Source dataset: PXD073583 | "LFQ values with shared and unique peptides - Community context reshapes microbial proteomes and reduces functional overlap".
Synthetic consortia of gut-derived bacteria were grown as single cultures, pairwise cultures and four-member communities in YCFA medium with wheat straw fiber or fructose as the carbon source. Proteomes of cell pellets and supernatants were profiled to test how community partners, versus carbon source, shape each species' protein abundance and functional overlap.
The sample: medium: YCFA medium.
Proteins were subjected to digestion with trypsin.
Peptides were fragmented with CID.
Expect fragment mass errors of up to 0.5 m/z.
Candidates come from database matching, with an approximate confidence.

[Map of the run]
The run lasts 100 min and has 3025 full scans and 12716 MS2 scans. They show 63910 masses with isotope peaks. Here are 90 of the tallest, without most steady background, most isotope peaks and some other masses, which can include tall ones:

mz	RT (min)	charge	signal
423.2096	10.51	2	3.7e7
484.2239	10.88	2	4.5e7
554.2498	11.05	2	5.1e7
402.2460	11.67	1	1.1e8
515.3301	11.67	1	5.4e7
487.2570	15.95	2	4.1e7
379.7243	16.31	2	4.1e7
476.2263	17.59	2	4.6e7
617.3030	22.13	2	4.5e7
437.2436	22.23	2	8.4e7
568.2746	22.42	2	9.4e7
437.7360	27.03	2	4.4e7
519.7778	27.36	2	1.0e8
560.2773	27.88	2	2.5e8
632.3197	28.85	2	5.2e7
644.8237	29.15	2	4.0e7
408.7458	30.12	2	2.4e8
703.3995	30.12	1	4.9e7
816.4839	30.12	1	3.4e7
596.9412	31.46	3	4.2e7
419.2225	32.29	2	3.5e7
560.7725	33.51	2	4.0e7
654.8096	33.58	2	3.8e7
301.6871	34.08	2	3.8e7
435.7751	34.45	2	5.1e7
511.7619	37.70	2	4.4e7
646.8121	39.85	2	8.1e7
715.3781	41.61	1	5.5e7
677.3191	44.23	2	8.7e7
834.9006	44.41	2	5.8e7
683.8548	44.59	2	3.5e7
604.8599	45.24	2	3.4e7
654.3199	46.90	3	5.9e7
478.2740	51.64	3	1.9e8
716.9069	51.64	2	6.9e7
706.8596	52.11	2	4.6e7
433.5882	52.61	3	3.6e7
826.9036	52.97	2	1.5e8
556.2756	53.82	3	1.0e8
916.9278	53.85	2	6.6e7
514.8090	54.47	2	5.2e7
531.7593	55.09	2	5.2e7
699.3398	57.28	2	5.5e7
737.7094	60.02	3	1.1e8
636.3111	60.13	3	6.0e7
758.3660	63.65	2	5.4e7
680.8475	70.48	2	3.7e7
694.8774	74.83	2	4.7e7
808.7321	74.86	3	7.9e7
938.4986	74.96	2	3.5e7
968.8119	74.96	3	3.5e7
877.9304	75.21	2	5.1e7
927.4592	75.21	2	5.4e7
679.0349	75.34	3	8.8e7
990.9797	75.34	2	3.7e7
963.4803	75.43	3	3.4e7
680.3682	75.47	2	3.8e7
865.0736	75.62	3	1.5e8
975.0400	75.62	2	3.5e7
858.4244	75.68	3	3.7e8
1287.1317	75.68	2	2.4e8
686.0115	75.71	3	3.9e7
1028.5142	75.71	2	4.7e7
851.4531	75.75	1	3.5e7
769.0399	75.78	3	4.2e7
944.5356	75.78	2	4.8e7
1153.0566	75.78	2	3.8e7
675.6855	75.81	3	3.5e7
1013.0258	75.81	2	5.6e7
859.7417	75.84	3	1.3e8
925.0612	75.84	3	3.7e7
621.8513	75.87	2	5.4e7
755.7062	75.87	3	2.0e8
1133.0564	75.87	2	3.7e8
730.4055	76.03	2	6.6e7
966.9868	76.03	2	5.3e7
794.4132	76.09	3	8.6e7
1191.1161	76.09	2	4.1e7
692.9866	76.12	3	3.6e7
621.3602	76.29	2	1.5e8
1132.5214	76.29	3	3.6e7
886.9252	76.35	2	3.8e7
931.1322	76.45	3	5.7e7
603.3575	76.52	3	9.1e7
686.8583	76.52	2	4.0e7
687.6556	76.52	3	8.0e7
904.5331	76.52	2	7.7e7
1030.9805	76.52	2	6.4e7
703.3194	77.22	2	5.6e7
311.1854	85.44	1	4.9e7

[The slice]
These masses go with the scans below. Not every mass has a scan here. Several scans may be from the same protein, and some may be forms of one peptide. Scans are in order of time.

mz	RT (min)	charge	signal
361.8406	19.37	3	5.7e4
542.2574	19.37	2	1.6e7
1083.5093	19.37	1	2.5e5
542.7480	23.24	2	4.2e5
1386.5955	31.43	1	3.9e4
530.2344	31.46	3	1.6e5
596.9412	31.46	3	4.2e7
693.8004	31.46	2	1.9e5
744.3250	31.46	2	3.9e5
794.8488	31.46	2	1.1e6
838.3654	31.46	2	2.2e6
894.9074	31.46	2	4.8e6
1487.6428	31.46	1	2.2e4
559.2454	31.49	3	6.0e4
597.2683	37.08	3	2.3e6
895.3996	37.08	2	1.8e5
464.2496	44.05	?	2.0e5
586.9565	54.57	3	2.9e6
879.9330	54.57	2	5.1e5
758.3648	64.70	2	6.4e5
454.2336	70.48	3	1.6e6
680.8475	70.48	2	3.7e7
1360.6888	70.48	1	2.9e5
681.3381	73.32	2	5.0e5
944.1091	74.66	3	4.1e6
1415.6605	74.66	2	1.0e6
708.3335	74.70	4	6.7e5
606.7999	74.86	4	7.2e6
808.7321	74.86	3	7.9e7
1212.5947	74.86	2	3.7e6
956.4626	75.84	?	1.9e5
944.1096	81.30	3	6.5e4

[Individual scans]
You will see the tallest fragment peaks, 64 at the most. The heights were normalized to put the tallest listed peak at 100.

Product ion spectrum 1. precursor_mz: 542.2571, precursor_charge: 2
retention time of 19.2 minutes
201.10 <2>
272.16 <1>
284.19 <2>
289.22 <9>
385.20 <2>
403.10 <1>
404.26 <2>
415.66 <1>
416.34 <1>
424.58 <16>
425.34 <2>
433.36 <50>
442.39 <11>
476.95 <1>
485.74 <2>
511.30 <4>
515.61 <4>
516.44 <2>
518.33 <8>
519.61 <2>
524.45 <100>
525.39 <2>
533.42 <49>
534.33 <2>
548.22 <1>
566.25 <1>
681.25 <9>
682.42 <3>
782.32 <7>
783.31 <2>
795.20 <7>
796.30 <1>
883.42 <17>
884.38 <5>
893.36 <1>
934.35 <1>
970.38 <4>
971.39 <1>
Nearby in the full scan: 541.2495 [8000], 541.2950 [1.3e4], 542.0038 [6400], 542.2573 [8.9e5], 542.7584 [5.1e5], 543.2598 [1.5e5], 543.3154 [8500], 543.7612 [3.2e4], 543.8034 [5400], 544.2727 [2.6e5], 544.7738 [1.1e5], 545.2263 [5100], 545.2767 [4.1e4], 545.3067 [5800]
Peak assignments: y2 +NR at 289.22; y3 +D at 404.26; y4 +N at 518.33; y5 +Y at 681.25; y6 +T at 782.32; y7 +T at 883.42; y7²⁺ at 442.39; y8 +S at 970.38; b2 +IS at 201.10; b5 +TTY at 566.25; b7 +ND at 795.20; y7-H2O²⁺ at 433.36; b3-H2O at 284.19; b4-H2O at 385.20; b5-H2O at 548.22; p-H2O²⁺ at 533.42; y5 iso1 at 682.42; y6 iso1 at 783.31; b7 iso1 at 796.30; y7 iso1 at 884.38; y8 iso1 at 971.39
Suggested sequence: ISTTYNDNR [0.99]

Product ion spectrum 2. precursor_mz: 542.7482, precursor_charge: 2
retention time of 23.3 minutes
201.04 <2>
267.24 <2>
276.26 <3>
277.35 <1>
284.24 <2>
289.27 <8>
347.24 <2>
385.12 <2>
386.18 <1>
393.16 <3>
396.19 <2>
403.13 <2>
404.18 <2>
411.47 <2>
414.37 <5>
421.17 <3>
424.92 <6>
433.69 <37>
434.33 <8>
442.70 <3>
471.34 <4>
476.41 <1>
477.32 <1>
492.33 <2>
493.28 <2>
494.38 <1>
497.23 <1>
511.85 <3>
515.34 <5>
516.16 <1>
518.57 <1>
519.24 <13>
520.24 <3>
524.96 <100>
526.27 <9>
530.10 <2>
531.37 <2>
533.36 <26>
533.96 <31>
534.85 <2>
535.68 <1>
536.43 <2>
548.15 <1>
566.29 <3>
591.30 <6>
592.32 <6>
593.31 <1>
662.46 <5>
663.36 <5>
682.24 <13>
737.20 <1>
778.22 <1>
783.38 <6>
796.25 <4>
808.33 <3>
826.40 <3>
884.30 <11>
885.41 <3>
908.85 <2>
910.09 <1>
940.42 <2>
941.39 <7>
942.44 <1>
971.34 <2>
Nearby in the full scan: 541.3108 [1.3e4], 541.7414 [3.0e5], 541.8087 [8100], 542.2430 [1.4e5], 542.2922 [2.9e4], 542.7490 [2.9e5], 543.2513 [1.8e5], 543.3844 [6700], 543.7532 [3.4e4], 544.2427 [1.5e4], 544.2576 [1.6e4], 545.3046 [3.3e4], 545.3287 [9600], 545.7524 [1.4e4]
Against scan 1, this peptide measures about 0.98 Da heavier. The peaks in common include that scan's b2, b5, y2 and y7²⁺.
Peak assignments: y2 +NR at 289.27; y4 +N[Deamidated]D at 519.24; y5 +Y at 682.24; y6 +T at 783.38; y7 +T at 884.30; y7²⁺ at 442.70; y8 +S at 971.34; b2 +IS at 201.04; b4 +TT at 403.13; b5 +Y at 566.29; b7 +N[Deamidated]D at 796.25; y7-H2O²⁺ at 433.69; b6-H2O at 663.36; p-H2O²⁺ at 533.96; y4 iso1 at 520.24; y7 iso1 at 885.41
Suggested sequence: ISTTYN[Deamidated]DNR [0.98]

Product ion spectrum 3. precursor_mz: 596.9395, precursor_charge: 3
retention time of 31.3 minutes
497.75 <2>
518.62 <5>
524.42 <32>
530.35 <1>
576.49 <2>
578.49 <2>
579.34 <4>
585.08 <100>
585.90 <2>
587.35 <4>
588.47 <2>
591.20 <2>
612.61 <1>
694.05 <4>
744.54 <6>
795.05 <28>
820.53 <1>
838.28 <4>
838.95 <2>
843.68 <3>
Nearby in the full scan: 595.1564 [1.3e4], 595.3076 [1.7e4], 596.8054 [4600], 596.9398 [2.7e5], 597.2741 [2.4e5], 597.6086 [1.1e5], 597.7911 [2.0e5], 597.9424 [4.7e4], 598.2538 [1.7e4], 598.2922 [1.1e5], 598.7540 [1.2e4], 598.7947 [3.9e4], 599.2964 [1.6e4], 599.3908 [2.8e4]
Peak assignments: y8²⁺ at 497.75; y11²⁺ +YND at 694.05; y12²⁺ +T at 744.54; y13²⁺ +T at 795.05; y14²⁺ +S at 838.28; b9-H2O²⁺ or y13-H2O³⁺ at 524.42
Suggested sequence: ISTTYNDNRFEDGEK [0.90]

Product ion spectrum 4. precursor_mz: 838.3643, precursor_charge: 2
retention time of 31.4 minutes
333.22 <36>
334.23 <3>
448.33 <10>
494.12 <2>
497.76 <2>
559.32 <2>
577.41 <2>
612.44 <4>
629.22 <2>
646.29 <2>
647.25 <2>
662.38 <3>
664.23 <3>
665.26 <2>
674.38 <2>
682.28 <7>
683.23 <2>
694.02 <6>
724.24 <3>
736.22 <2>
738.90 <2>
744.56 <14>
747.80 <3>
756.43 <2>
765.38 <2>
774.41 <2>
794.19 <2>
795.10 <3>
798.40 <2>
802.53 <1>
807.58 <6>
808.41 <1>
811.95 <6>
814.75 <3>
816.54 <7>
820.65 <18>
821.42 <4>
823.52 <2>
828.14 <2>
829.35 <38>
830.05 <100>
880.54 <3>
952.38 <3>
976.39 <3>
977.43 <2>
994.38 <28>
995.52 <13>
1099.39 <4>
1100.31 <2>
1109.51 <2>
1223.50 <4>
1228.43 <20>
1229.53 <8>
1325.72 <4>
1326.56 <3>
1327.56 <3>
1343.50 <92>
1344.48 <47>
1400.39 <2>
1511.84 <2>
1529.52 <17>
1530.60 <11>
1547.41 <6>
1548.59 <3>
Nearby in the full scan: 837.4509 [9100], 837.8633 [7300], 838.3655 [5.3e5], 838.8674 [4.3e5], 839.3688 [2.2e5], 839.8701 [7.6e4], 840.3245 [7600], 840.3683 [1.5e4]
Peak assignments: y3 +GEK at 333.22; y4 +D at 448.33; y6 +FE at 724.24; y8 +NR at 994.38; y8²⁺ at 497.76; y9 +D at 1109.51; y10 +N at 1223.50; y10²⁺ at 612.44; y12²⁺ +TY at 744.56; b6 at 682.28; b8 +NR at 952.38; b9 +F at 1099.39; b10 +E at 1228.43; b11 +D at 1343.50; b12 +G at 1400.39; b13 +E at 1529.52; y8-H2O at 976.39; b6-H2O at 664.23; p-H2O²⁺ at 829.35; b6 iso1 at 683.23; y8 iso1 at 995.52; b9 iso1 at 1100.31; b10 iso1 at 1229.53; b11 iso1 at 1344.48; b13 iso1 at 1530.60
Suggested sequence: STTYNDNRFEDGEK [0.99]

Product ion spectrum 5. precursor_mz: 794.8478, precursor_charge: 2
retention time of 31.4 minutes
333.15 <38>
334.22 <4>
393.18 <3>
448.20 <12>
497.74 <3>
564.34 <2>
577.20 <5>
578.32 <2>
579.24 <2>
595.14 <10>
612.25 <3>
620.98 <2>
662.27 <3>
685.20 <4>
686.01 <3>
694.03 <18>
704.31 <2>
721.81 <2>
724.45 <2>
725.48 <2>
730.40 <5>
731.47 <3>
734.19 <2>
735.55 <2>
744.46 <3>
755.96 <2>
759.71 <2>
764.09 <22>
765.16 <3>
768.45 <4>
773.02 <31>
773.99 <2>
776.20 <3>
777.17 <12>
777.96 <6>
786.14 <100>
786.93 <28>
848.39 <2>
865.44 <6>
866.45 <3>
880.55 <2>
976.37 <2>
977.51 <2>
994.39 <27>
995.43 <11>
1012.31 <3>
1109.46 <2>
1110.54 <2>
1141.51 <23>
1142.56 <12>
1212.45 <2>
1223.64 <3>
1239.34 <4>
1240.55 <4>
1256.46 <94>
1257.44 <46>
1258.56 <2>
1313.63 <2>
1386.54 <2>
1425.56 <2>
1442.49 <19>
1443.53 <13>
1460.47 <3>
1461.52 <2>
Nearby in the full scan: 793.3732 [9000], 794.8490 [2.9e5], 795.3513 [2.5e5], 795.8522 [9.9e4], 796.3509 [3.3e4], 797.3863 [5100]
Against scan 4, this peptide measures about 87.03 Da lighter. The two peak together, so the shorter may have broken off the longer in the ion source. The peaks in common include that scan's y3, y4, y8, y10²⁺ and y12²⁺. Moved by the same mass: that scan's b6 to 595.14 (b5 here), b8 to 865.44 (b7 here), b9 to 1012.31 (b8 here), b10 to 1141.51 (b9 here), b11 to 1256.46 (b10 here).
Peak assignments: y3 +GEK at 333.15; y4 +D at 448.20; y8 at 994.39; y10²⁺ +ND at 612.25; y11 +Y at 1386.54; y11²⁺ at 694.03; y12²⁺ +T at 744.46; b5 at 595.14; b7 +NR at 865.44; b8 +F at 1012.31; b9 +E at 1141.51; b10 +D at 1256.46; b12 +GE at 1442.49; y8-H2O at 976.37; b12-NH3 at 1425.56; p-H2O²⁺ at 786.14; b7 iso1 at 866.45; y8 iso1 at 995.43; b9 iso1 at 1142.56; b10 iso1 at 1257.44; b12 iso1 at 1443.53
Suggested sequence: TTYNDNRFEDGEK [0.99]

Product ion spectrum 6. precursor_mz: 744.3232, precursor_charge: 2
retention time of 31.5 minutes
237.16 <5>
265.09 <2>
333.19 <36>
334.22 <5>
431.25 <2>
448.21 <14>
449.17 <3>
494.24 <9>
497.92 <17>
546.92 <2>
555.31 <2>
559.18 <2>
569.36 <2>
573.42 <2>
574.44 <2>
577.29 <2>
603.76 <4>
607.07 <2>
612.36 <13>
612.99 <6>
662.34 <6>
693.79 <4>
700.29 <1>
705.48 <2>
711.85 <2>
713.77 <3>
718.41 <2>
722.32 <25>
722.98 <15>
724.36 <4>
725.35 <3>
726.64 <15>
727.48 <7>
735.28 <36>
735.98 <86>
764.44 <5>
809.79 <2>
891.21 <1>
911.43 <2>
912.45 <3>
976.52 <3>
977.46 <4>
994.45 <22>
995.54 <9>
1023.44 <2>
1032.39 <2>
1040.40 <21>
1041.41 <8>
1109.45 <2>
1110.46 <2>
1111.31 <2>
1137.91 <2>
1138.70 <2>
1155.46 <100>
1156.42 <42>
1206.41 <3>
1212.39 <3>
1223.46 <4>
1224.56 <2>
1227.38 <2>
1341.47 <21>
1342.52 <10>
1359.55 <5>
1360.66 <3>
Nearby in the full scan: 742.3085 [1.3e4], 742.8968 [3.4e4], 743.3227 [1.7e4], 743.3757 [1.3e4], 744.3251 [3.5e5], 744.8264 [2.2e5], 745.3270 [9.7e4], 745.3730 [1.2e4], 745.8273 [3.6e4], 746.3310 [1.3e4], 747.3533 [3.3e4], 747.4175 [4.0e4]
Compared with scan 5, the neutral mass is about 101.05 Da lighter. The two peak together, so the shorter may have broken off the longer in the ion source. Shared peaks include scan 5's y3, y4, y8, y10²⁺ and y11²⁺. Shifted by that mass: scan 5's b5 to 494.24 (b4 here), b7 to 764.44 (b6 here), b8 to 911.43 (b7 here), b9 to 1040.40 (b8 here), b10 to 1155.46 (b9 here).
Peak assignments: y3 +GEK at 333.19; y4 +D at 448.21; y5 +E at 577.29; y6 +F at 724.36; y8 +NR at 994.45; y8²⁺ at 497.92; y9²⁺ +D at 555.31; y10 +N at 1223.46; y10²⁺ at 612.36; y11²⁺ +Y at 693.79; b2 +TY at 265.09; b4 +ND at 494.24; b6 +NR at 764.44; b7 +F at 911.43; b8 +E at 1040.40; b9 +D at 1155.46; b10 +G at 1212.39; b11 +E at 1341.47; y5-H2O at 559.18; y8-H2O at 976.52; y8-NH3 at 977.46; y10-NH3 at 1206.41; b8-NH3 at 1023.44; a2 at 237.16; p-H2O²⁺ at 735.28; y4 iso1 at 449.17; y8 iso1 at 995.54; b8 iso1 at 1041.41; b9 iso1 at 1156.42; y10 iso1 at 1224.56; b11 iso1 at 1342.52
Suggested sequence: TYNDNRFEDGEK [0.99]

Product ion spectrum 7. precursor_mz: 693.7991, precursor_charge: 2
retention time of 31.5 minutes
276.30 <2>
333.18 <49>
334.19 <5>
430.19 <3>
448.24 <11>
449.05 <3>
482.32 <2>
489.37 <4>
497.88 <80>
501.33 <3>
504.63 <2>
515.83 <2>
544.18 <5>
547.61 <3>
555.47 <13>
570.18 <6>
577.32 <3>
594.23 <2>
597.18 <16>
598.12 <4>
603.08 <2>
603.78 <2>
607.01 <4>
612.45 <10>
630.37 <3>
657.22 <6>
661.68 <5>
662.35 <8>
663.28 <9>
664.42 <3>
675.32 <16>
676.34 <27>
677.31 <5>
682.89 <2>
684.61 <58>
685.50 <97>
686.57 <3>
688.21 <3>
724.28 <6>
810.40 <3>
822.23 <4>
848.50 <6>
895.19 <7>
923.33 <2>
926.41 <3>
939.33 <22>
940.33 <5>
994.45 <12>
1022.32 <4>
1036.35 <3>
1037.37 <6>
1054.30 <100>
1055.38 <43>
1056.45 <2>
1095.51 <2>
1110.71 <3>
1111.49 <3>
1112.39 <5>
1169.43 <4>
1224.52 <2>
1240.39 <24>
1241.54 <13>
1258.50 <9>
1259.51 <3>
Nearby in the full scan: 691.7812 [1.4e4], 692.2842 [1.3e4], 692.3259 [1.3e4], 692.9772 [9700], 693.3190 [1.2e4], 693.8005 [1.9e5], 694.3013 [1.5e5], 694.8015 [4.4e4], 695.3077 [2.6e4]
Against scan 6, the neutral mass is about 101.05 Da lighter. The two peak together, so the shorter may have broken off the longer in the ion source. Recurring here: scan 6's y3, y4, y5, y6, y8, y8²⁺, y9²⁺ and y10²⁺. Moved by the same mass: that scan's b6 to 663.28 (b5 here), b7 to 810.40 (b6 here), b8 to 939.33 (b7 here), b9 to 1054.30 (b8 here), b11 to 1240.39 (b10 here).
Peak assignments: y3 +GEK at 333.18; y4 +D at 448.24; y5 +E at 577.32; y6 +F at 724.28; y8 +NR at 994.45; y8²⁺ at 497.88; y9²⁺ +D at 555.47; y10²⁺ +N at 612.45; b5 at 663.28; b6 +F at 810.40; b7 +E at 939.33; b8 +D at 1054.30; b10 +GE at 1240.39; y4-H2O at 430.19; b8-H2O at 1036.35; b8-NH3 at 1037.37; p-H2O²⁺ at 684.61; y4 iso1 at 449.05; b5 iso1 at 664.42; b7 iso1 at 940.33; b8 iso1 at 1055.38; b10 iso1 at 1241.54
Suggested sequence: YNDNRFEDGEK [0.99]

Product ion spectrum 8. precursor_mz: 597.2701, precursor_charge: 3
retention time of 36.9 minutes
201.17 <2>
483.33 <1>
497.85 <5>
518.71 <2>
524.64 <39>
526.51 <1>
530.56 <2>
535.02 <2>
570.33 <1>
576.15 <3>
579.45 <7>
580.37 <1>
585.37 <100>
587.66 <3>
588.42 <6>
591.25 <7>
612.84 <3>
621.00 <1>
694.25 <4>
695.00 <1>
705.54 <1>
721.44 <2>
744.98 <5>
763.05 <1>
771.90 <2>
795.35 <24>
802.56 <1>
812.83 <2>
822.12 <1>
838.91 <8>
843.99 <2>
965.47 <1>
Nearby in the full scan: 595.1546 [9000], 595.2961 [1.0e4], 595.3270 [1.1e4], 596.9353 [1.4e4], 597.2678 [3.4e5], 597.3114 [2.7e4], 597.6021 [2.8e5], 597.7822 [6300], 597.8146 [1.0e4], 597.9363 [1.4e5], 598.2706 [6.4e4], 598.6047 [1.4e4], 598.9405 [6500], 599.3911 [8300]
Against scan 3, the neutral mass is about 0.99 Da heavier. Shared peaks include that scan's y8²⁺, y11²⁺, y12²⁺ and y13²⁺.
Peak assignments: y8²⁺ at 497.85; y10²⁺ +N[Deamidated]D at 612.84; y11²⁺ +Y at 694.25; y12²⁺ +T at 744.98; y13²⁺ +T at 795.35; y14²⁺ +S at 838.91; b9-H2O²⁺ or y13-H2O³⁺ at 524.64; p-H2O³⁺ at 591.25
Suggested sequence: ISTTYN[Deamidated]DNRFEDGEK [0.95]

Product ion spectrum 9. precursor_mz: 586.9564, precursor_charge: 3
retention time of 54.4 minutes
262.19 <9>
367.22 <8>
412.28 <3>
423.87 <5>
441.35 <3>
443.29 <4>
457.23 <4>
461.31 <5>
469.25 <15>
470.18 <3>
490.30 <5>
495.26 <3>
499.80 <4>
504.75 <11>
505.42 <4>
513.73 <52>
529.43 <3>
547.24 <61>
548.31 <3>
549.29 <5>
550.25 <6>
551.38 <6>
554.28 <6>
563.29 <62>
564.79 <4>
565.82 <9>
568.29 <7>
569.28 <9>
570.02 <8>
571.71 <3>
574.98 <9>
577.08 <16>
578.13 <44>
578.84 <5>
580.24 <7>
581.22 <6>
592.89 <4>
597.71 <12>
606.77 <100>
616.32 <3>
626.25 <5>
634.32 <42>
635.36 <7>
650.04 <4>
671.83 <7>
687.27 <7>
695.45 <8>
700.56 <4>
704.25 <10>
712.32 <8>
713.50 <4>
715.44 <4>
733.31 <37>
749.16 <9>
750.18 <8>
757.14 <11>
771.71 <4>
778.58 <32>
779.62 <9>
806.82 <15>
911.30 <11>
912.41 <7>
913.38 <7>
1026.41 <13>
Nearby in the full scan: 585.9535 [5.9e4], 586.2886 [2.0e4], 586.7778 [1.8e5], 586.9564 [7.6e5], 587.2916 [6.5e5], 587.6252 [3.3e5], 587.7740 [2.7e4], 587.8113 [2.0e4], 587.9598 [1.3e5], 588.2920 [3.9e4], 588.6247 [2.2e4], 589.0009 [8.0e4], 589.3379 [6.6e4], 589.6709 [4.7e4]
Peak assignments: y2 +DK at 262.19; y4 +DL at 490.30; y5 +G at 547.24; y6 +S at 634.32; y7 +V at 733.31; y7²⁺ at 367.22; y8²⁺ +I at 423.87; b7 at 913.38; b7²⁺ at 457.23; b8 +I at 1026.41; b8²⁺ at 513.73; b9²⁺ +V at 563.29; b10²⁺ +S at 606.77; b14²⁺ at 806.82; y6-H2O at 616.32; b8-H2O²⁺ at 504.75; b10-H2O²⁺ at 597.71; b13²⁺ or y13-H2O²⁺ at 749.16; y5 iso1 at 548.31
Suggested sequence: SREFTEYIVSGDLDK [0.99]

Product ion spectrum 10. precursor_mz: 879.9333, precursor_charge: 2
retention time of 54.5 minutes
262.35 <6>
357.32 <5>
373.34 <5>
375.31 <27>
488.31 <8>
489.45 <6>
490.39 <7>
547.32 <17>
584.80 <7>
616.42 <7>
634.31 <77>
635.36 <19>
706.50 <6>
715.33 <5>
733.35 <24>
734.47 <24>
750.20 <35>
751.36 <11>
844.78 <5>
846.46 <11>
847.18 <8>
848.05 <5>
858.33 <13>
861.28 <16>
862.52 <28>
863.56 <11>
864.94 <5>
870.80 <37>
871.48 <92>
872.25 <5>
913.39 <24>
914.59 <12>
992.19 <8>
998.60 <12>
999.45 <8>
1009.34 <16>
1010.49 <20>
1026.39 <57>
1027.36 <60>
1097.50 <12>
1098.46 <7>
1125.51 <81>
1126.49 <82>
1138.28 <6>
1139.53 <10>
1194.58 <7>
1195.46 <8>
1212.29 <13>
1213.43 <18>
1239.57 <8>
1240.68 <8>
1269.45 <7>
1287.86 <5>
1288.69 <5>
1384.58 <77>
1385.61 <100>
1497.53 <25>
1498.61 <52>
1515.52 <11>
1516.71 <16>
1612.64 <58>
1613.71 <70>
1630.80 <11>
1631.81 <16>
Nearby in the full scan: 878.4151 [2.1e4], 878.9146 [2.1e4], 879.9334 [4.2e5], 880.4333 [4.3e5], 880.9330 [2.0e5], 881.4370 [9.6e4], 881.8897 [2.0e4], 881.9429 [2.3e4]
Same neutral mass as scan 9, in a different charge state and at about the same time. The peaks in common include scan 9's b7, b8, y4, y5 and y6.
Peak assignments: y3 +LDK at 375.31; y4 +D at 490.39; y5 +G at 547.32; y6 +S at 634.31; y8 +IV at 846.46; y11 +TEY at 1239.57; y13 +EF at 1515.52; b3 +SRE at 373.34; b6 +FTE at 750.20; b7 +Y at 913.39; b8 +I at 1026.39; b9 +V at 1125.51; b10 +S at 1212.29; b11 +G at 1269.45; b12 +D at 1384.58; b13 +L at 1497.53; b14 +D at 1612.64; y3-H2O at 357.32; y6-H2O at 616.42; y7-H2O at 715.33; y13-NH3 at 1498.61; b10-H2O at 1194.58; b10-NH3 at 1195.46; a9 at 1097.50; y7 or b6-NH3 at 733.35; y9 or b8-NH3 at 1009.34; p-H2O²⁺ at 870.80; y6 iso1 at 635.36; b6 iso1 at 751.36; y11 iso1 at 1240.68; b14 iso1 at 1613.71
Suggested sequence: SREFTEYIVSGDLDK [0.99]

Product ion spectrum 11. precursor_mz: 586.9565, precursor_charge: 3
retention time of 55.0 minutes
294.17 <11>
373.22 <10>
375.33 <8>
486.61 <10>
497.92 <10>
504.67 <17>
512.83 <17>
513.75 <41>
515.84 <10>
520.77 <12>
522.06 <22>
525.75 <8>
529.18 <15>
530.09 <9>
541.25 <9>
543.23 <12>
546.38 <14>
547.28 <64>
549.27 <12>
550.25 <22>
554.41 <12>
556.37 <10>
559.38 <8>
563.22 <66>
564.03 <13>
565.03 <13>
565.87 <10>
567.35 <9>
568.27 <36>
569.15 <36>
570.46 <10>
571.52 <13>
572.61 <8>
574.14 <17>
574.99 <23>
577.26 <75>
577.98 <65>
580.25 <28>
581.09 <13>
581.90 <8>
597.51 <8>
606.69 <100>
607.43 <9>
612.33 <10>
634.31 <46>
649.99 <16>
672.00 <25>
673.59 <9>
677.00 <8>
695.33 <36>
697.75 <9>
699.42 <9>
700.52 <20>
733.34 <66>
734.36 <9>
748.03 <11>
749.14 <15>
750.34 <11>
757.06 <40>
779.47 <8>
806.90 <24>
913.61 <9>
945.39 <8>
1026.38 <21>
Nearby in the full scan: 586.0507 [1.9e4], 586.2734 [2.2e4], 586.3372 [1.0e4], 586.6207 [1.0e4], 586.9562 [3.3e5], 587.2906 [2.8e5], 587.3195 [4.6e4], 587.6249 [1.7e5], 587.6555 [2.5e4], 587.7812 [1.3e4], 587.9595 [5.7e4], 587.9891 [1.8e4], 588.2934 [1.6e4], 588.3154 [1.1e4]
The same precursor as scan 9. Shared peaks include that scan's b8, b8²⁺, b9²⁺, b10²⁺, b14²⁺, y5, y6 and y7.
Peak assignments: y3 +LDK at 375.33; y5 +GD at 547.28; y6 +S at 634.31; y7 +V at 733.34; b3 +SRE at 373.22; b8 at 1026.38; b8²⁺ at 513.75; b9²⁺ +V at 563.22; b10²⁺ +S at 606.69; b14²⁺ at 806.90; y7 iso1 at 734.36
Suggested sequence: SREFTEYIVSGDLDK [0.99]

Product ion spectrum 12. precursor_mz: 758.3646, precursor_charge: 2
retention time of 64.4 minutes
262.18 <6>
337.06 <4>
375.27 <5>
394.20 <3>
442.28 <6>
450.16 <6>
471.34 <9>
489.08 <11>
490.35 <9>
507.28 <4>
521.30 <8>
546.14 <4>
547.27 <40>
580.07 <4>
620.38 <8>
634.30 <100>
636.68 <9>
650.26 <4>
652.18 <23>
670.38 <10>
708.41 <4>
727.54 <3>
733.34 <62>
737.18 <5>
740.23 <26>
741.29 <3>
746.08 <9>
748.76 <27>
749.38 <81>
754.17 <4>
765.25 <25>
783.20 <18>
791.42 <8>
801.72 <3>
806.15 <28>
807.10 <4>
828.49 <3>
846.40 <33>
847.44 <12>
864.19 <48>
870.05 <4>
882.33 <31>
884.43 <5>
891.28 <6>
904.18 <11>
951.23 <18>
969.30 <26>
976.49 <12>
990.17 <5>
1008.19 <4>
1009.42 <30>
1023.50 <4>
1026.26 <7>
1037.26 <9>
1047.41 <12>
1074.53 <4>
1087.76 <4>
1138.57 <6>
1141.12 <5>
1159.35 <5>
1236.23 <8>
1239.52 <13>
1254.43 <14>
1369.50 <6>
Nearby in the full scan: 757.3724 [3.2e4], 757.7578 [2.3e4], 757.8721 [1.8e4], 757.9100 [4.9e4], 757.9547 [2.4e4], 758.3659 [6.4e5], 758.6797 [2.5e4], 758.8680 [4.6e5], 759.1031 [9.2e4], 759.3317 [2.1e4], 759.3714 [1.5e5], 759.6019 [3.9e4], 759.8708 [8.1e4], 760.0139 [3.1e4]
Relative to scan 9, this peptide measures about 243.13 Da lighter. Shared peaks include that scan's y2, y4, y5, y6 and y7. Moved by the same mass: scan 9's b7 to 670.38 (b5 here), b8 to 783.20 (b6 here).
Peak assignments: y2 +DK at 262.18; y3 +L at 375.27; y4 +D at 490.35; y5 +G at 547.27; y6 +S at 634.30; y7 +V at 733.34; y8 +I at 846.40; y9 +Y at 1009.42; y10 +E at 1138.57; y11 +T at 1239.52; y11²⁺ at 620.38; b4 at 507.28; b5 +Y at 670.38; b6 +I at 783.20; b7 +V at 882.33; b8 +S at 969.30; b9 +G at 1026.26; b11 +DL at 1254.43; y8-H2O at 828.49; b4-H2O at 489.08; b5-H2O at 652.18; b6-H2O at 765.25; b7-H2O at 864.19; b8-H2O at 951.23; p-H2O²⁺ at 749.38; y8 iso1 at 847.44
Suggested sequence: EFTEYIVSGDLDK [0.99]

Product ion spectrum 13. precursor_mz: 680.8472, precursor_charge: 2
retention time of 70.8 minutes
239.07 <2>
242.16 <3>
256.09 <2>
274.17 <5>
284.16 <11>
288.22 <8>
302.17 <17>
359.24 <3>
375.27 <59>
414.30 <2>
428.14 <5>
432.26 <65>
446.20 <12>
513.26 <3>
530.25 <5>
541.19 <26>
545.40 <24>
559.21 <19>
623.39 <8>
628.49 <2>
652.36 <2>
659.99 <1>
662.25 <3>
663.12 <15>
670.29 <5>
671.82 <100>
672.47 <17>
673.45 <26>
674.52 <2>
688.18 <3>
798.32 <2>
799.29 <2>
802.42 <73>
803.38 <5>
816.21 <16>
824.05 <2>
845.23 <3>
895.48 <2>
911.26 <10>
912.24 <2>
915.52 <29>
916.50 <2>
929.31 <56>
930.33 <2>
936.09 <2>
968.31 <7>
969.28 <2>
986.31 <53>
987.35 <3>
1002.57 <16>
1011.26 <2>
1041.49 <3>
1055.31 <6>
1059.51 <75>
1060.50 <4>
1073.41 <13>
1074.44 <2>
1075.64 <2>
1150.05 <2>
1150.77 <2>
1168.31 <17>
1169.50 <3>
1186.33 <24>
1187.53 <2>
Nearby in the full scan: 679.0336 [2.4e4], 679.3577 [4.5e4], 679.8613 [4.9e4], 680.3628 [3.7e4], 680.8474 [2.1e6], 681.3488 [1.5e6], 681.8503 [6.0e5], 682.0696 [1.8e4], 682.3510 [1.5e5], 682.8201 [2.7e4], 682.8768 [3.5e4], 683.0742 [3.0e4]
Peak assignments: y2 +IR at 288.22; y3 +S at 375.27; y4 +G at 432.26; y5 +L at 545.40; y6 +Q at 673.45; y7 +E at 802.42; y8 +I at 915.52; y9 +S at 1002.57; y10 +G at 1059.51; y10²⁺ at 530.25; y11²⁺ +W at 623.39; b2 +DW at 302.17; b3 +G at 359.24; b4 +S at 446.20; b5 +I at 559.21; b6 +E at 688.18; b7 +Q at 816.21; b8 +L at 929.31; b9 +G at 986.31; b10 +S at 1073.41; b11 +I at 1186.33; y10-H2O at 1041.49; b2-H2O at 284.16; b4-H2O at 428.14; b5-H2O at 541.19; b6-H2O at 670.29; b7-H2O at 798.32; b8-H2O at 911.26; b9-H2O at 968.31; a2 at 274.17; p-H2O²⁺ at 671.82; y6 iso1 at 674.52; y7 iso1 at 803.38; b8-H2O iso1 at 912.24; y8 iso1 at 916.50; b8 iso1 at 930.33; b9 iso1 at 987.35; y10 iso1 at 1060.50; b10 iso1 at 1074.44
Suggested sequence: DWGSIEQLGSIR [0.99]

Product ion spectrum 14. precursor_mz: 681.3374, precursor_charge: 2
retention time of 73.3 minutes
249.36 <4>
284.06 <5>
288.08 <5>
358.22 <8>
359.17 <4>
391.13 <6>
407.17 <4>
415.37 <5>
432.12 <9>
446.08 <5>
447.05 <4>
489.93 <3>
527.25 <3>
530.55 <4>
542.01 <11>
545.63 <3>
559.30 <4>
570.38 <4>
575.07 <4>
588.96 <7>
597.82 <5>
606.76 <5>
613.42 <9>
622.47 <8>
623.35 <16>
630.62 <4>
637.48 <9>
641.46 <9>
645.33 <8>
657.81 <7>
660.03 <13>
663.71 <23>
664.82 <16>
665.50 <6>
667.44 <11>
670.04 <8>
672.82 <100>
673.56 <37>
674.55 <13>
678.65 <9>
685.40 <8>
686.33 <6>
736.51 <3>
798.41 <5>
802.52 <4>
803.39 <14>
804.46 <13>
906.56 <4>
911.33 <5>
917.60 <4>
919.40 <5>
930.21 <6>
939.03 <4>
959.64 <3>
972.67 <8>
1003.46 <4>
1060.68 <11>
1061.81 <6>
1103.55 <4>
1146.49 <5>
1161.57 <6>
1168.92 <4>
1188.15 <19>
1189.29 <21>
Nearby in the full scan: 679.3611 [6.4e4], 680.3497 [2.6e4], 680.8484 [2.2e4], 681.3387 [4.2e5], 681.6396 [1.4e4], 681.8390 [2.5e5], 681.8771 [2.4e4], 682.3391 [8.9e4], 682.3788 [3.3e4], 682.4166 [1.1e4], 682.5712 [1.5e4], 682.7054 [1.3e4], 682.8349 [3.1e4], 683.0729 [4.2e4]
Relative to scan 13, this peptide measures about 0.98 Da heavier. Shared peaks include scan 13's b4, b5, y2 and y4.
Peak assignments: y2 +IR at 288.08; y4 +GS at 432.12; y7 +EQ[Deamidated]L at 803.39; y9 +SI at 1003.46; y10 +G at 1060.68; b4 at 446.08; b5 +I at 559.30; y3-NH3 at 358.22; b2-H2O at 284.06; p-H2O²⁺ at 672.82; y10 iso1 at 1061.81
Suggested sequence: DWGSIEQ[Deamidated]LGSIR [0.95]

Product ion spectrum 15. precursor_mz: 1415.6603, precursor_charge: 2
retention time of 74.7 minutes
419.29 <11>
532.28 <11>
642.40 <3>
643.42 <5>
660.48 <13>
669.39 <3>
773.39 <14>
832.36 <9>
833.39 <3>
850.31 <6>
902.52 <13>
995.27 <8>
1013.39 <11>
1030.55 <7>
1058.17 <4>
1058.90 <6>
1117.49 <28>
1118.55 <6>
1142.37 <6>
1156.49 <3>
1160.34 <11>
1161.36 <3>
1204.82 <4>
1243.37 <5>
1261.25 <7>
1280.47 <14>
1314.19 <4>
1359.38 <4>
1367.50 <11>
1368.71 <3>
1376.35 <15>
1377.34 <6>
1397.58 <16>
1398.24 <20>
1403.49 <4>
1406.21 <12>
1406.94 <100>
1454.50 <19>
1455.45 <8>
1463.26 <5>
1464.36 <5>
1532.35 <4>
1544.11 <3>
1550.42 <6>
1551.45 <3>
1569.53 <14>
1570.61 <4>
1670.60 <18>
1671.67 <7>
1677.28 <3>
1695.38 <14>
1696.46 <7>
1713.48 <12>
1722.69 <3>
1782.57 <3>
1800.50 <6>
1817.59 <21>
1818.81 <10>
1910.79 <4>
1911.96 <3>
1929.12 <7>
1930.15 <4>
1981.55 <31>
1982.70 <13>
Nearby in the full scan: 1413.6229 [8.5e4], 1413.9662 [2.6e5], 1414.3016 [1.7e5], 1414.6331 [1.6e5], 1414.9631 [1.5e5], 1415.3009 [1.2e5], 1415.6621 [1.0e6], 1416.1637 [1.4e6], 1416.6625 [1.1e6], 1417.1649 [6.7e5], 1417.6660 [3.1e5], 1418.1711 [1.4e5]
Peak assignments: y4 at 419.29; y5 +I at 532.28; y6 +Q at 660.48; y7 +L at 773.39; y8 +E at 902.52; y9 +Q at 1030.55; y10 +S at 1117.49; y11 +Y at 1280.47; y12 +S at 1367.50; y13 +S at 1454.50; y14 +D at 1569.53; y15 +T at 1670.60; y16 +F at 1817.59; b8 at 850.31; b10 +YF at 1160.34; b11 +T at 1261.25; b12 +D at 1376.35; b14 +SS at 1550.42; b15 +Y at 1713.48; b16 +S at 1800.50; b8-H2O at 832.36; b9-H2O at 995.27; b10-H2O at 1142.37; b11-H2O at 1243.37; b12-NH3 at 1359.38; b14-H2O at 1532.35; b15-H2O at 1695.38; b16-H2O at 1782.57; b17-H2O at 1910.79; b9 or y9-NH3 at 1013.39; p-H2O²⁺ at 1406.94; y10 iso1 at 1118.55; b10 iso1 at 1161.36; b12 iso1 at 1377.34; y13 iso1 at 1455.45; y14 iso1 at 1570.61; y15 iso1 at 1671.67; b17-H2O iso1 at 1911.96
Suggested sequence: GSQEALTYYFTDSSYSQELQINTGK [0.99]

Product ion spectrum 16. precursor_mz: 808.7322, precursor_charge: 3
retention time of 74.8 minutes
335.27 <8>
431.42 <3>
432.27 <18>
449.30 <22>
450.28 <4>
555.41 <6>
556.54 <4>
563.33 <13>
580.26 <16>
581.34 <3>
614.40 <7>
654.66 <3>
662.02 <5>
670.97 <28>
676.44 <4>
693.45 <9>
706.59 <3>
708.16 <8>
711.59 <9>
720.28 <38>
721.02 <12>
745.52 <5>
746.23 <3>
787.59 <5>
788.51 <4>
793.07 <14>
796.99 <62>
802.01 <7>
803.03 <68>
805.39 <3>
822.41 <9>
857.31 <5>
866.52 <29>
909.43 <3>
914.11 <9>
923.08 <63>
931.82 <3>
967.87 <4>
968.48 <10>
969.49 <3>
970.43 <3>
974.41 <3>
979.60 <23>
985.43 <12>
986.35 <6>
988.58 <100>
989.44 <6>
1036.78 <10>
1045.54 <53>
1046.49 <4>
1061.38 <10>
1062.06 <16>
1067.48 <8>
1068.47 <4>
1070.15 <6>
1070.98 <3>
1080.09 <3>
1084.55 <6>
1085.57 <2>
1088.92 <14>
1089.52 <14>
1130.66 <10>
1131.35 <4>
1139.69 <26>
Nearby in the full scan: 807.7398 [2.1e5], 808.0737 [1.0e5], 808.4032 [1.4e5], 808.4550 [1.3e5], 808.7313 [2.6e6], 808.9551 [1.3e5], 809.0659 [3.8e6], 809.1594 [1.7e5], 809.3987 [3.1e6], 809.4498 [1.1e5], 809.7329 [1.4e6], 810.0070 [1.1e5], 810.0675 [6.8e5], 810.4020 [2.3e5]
Peak assignments: y3 +STK at 335.27; y4 +N at 449.30; y5 +M at 580.26; y6 +L at 693.45; y7 +E at 822.41; y8 +Y at 985.43; y9 +V at 1084.55; y19²⁺ at 1070.15; b12²⁺ at 614.40; b13²⁺ +I at 670.97; b14²⁺ +V at 720.28; b15²⁺ +Y at 802.01; b16²⁺ +E at 866.52; b17²⁺ +L at 923.08; b18²⁺ +M at 988.58; b19²⁺ +N at 1045.54; b20²⁺ +S at 1088.92; b21²⁺ +T at 1139.69; y4-NH3 at 432.27; y5-NH3 at 563.33; y7-NH3 at 805.39; y8-NH3 at 968.48; y9-NH3 at 1067.48; b14-H2O²⁺ at 711.59; b17-H2O²⁺ at 914.11; b18-H2O²⁺ at 979.60; b21-H2O²⁺ at 1130.66; p-H2O³⁺ at 803.03; y4 iso1 at 450.28; y5 iso1 at 581.34; y8-NH3 iso1 at 969.49; y8 iso1 at 986.35; y9-NH3 iso1 at 1068.47; y9 iso1 at 1085.57
Suggested sequence: TALPHYGTAEADIVYELMNSTK [0.99]

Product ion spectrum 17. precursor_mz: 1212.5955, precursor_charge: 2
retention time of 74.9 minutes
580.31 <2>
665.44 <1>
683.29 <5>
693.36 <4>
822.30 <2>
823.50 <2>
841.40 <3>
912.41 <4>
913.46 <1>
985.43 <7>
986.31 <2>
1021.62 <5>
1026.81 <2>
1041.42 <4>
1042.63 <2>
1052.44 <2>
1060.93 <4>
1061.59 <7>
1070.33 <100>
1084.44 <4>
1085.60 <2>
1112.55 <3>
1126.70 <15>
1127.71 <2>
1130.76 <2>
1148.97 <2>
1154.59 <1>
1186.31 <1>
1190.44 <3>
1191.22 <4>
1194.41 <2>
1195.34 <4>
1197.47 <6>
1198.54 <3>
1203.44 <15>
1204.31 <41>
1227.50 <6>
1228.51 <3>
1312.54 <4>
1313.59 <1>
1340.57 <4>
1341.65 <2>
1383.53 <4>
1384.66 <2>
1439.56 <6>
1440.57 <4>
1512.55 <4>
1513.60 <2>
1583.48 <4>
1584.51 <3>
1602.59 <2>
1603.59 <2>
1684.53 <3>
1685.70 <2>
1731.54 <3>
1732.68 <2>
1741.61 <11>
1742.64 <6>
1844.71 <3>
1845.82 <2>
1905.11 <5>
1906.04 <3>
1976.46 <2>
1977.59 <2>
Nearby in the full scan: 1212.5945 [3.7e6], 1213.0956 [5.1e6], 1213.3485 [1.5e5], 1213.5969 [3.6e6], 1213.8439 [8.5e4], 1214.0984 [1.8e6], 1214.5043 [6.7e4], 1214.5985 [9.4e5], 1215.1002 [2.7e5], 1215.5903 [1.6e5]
Same neutral mass as scan 16, in a different charge state and at about the same time. The peaks in common include scan 16's y6, y7, y8, y9 and y19²⁺.
Peak assignments: y6 at 693.36; y7 +E at 822.30; y8 +Y at 985.43; y9 +V at 1084.44; y10 +I at 1197.47; y12 +AD at 1383.53; y13 +E at 1512.55; y16 +GTA at 1741.61; y18²⁺ +HY at 1021.62; y19²⁺ +P at 1070.33; y20²⁺ +L at 1126.70; b6 at 683.29; b8 +GT at 841.40; b9 +A at 912.41; b10 +E at 1041.42; b11 +A at 1112.55; b12 +D at 1227.50; b13 +I at 1340.57; b14 +V at 1439.56; b15 +Y at 1602.59; b16 +E at 1731.54; b17 +L at 1844.71; p-H2O²⁺ at 1203.44; p-NH3²⁺ at 1204.31; b9 iso1 at 913.46; y8 iso1 at 986.31; y9 iso1 at 1085.60; y10 iso1 at 1198.54; b12 iso1 at 1228.51; b13 iso1 at 1341.65; y12 iso1 at 1384.66; b14 iso1 at 1440.57; y13 iso1 at 1513.60; b15 iso1 at 1603.59; b16 iso1 at 1732.68; y16 iso1 at 1742.64; b17 iso1 at 1845.82
Suggested sequence: TALPHYGTAEADIVYELMNSTK [0.99]

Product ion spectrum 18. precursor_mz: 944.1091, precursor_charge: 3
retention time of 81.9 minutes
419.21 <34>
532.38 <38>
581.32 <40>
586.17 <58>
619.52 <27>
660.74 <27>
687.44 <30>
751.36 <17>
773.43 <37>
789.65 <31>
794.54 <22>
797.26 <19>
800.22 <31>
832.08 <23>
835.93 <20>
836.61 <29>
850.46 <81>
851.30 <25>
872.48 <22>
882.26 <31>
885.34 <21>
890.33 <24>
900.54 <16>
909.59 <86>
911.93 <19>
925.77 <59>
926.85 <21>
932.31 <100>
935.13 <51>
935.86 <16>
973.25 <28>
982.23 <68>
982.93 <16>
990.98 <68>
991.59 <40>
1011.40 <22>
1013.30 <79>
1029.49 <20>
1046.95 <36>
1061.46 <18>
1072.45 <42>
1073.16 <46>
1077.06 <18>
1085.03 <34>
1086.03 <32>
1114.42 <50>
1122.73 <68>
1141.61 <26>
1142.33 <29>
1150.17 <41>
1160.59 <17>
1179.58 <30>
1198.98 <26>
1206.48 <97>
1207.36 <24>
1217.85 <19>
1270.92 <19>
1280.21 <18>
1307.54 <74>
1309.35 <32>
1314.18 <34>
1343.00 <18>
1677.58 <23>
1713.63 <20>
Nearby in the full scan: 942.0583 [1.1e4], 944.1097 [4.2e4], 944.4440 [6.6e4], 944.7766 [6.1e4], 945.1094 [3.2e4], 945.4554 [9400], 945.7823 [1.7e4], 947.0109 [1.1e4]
The same neutral mass as scan 15, at another charge, but 7 min later. Recurring here: scan 15's b8, b10, b15, y4, y5 and y7.
Peak assignments: y4 at 419.21; y5 +I at 532.38; y7 +LQ at 773.43; y15²⁺ at 835.93; y16²⁺ +F at 909.59; y17²⁺ +Y at 990.98; y18²⁺ +Y at 1072.45; y20²⁺ +LT at 1179.58; b6 at 586.17; b7 +T at 687.44; b8 +Y at 850.46; b9 +Y at 1013.30; b10 +F at 1160.59; b15 at 1713.63; b18²⁺ +SQE at 1029.49; b20²⁺ +LQ at 1150.17; b21²⁺ +I at 1206.48; b23²⁺ +NT at 1314.18; b24²⁺ +G at 1343.00; y8-NH3 at 885.34; b19-H2O²⁺ at 1077.06; b8 iso1 at 851.30
Suggested sequence: GSQEALTYYFTDSSYSQELQINTGK [0.99]

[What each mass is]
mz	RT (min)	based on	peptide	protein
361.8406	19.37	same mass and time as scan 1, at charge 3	ISTTYNDNR	DUF3048 domain-containing protein (A0A1M5X2G3)
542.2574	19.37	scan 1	ISTTYNDNR	DUF3048 domain-containing protein (A0A1M5X2G3)
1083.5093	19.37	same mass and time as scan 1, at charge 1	ISTTYNDNR	DUF3048 domain-containing protein (A0A1M5X2G3)
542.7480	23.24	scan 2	ISTTYN[Deamidated]DNR	DUF3048 domain-containing protein (A0A1M5X2G3)
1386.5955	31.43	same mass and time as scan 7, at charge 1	YNDNRFEDGEK	DUF3048 domain-containing protein (A0A1M5X2G3)
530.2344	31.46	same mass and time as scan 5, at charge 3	TTYNDNRFEDGEK	DUF3048 domain-containing protein (A0A1M5X2G3)
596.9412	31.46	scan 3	ISTTYNDNRFEDGEK	DUF3048 domain-containing protein (A0A1M5X2G3)
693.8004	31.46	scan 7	YNDNRFEDGEK	DUF3048 domain-containing protein (A0A1M5X2G3)
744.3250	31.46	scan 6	TYNDNRFEDGEK	DUF3048 domain-containing protein (A0A1M5X2G3)
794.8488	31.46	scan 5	TTYNDNRFEDGEK	DUF3048 domain-containing protein (A0A1M5X2G3)
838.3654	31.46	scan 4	STTYNDNRFEDGEK	DUF3048 domain-containing protein (A0A1M5X2G3)
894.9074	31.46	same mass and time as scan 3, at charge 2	ISTTYNDNRFEDGEK	DUF3048 domain-containing protein (A0A1M5X2G3)
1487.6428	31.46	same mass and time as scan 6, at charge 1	TYNDNRFEDGEK	DUF3048 domain-containing protein (A0A1M5X2G3)
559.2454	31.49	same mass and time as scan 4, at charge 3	STTYNDNRFEDGEK	DUF3048 domain-containing protein (A0A1M5X2G3)
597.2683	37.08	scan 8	ISTTYN[Deamidated]DNRFEDGEK	DUF3048 domain-containing protein (A0A1M5X2G3)
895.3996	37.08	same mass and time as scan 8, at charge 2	ISTTYN[Deamidated]DNRFEDGEK	DUF3048 domain-containing protein (A0A1M5X2G3)
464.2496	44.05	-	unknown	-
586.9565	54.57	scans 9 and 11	SREFTEYIVSGDLDK	DUF3048 domain-containing protein (A0A1M5X2G3)
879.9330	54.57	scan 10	SREFTEYIVSGDLDK	DUF3048 domain-containing protein (A0A1M5X2G3)
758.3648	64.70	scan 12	EFTEYIVSGDLDK	DUF3048 domain-containing protein (A0A1M5X2G3)
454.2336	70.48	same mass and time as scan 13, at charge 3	DWGSIEQLGSIR	DUF3048 domain-containing protein (A0A1M5X2G3)
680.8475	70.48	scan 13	DWGSIEQLGSIR	DUF3048 domain-containing protein (A0A1M5X2G3)
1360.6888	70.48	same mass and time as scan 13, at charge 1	DWGSIEQLGSIR	DUF3048 domain-containing protein (A0A1M5X2G3)
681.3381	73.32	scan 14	DWGSIEQ[Deamidated]LGSIR	DUF3048 domain-containing protein (A0A1M5X2G3)
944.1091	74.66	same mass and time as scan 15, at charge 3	GSQEALTYYFTDSSYSQELQINTGK	DUF3048 domain-containing protein (A0A1M5X2G3)
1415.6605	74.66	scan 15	GSQEALTYYFTDSSYSQELQINTGK	DUF3048 domain-containing protein (A0A1M5X2G3)
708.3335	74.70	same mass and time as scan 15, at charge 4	GSQEALTYYFTDSSYSQELQINTGK	DUF3048 domain-containing protein (A0A1M5X2G3)
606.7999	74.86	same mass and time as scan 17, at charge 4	TALPHYGTAEADIVYELMNSTK	DUF3048 domain-containing protein (A0A1M5X2G3)
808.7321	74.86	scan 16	TALPHYGTAEADIVYELMNSTK	DUF3048 domain-containing protein (A0A1M5X2G3)
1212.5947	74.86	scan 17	TALPHYGTAEADIVYELMNSTK	DUF3048 domain-containing protein (A0A1M5X2G3)
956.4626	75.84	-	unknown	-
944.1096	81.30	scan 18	GSQEALTYYFTDSSYSQELQINTGK	DUF3048 domain-containing protein (A0A1M5X2G3)

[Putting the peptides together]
- Scans 1, 2, 3, 4, 5, 6, 7, 8, 9, 10, 11, 12, 13, 14, 15, 16, 17 and 18: 11 peptides of DUF3048 domain-containing protein (SAMN02745229_01244, A0A1M5X2G3, Butyrivibrio fibrisolvens). These scans cover residues 102-123, 136-147, 198-212, 219-233 and 346-370 of its 387 residues.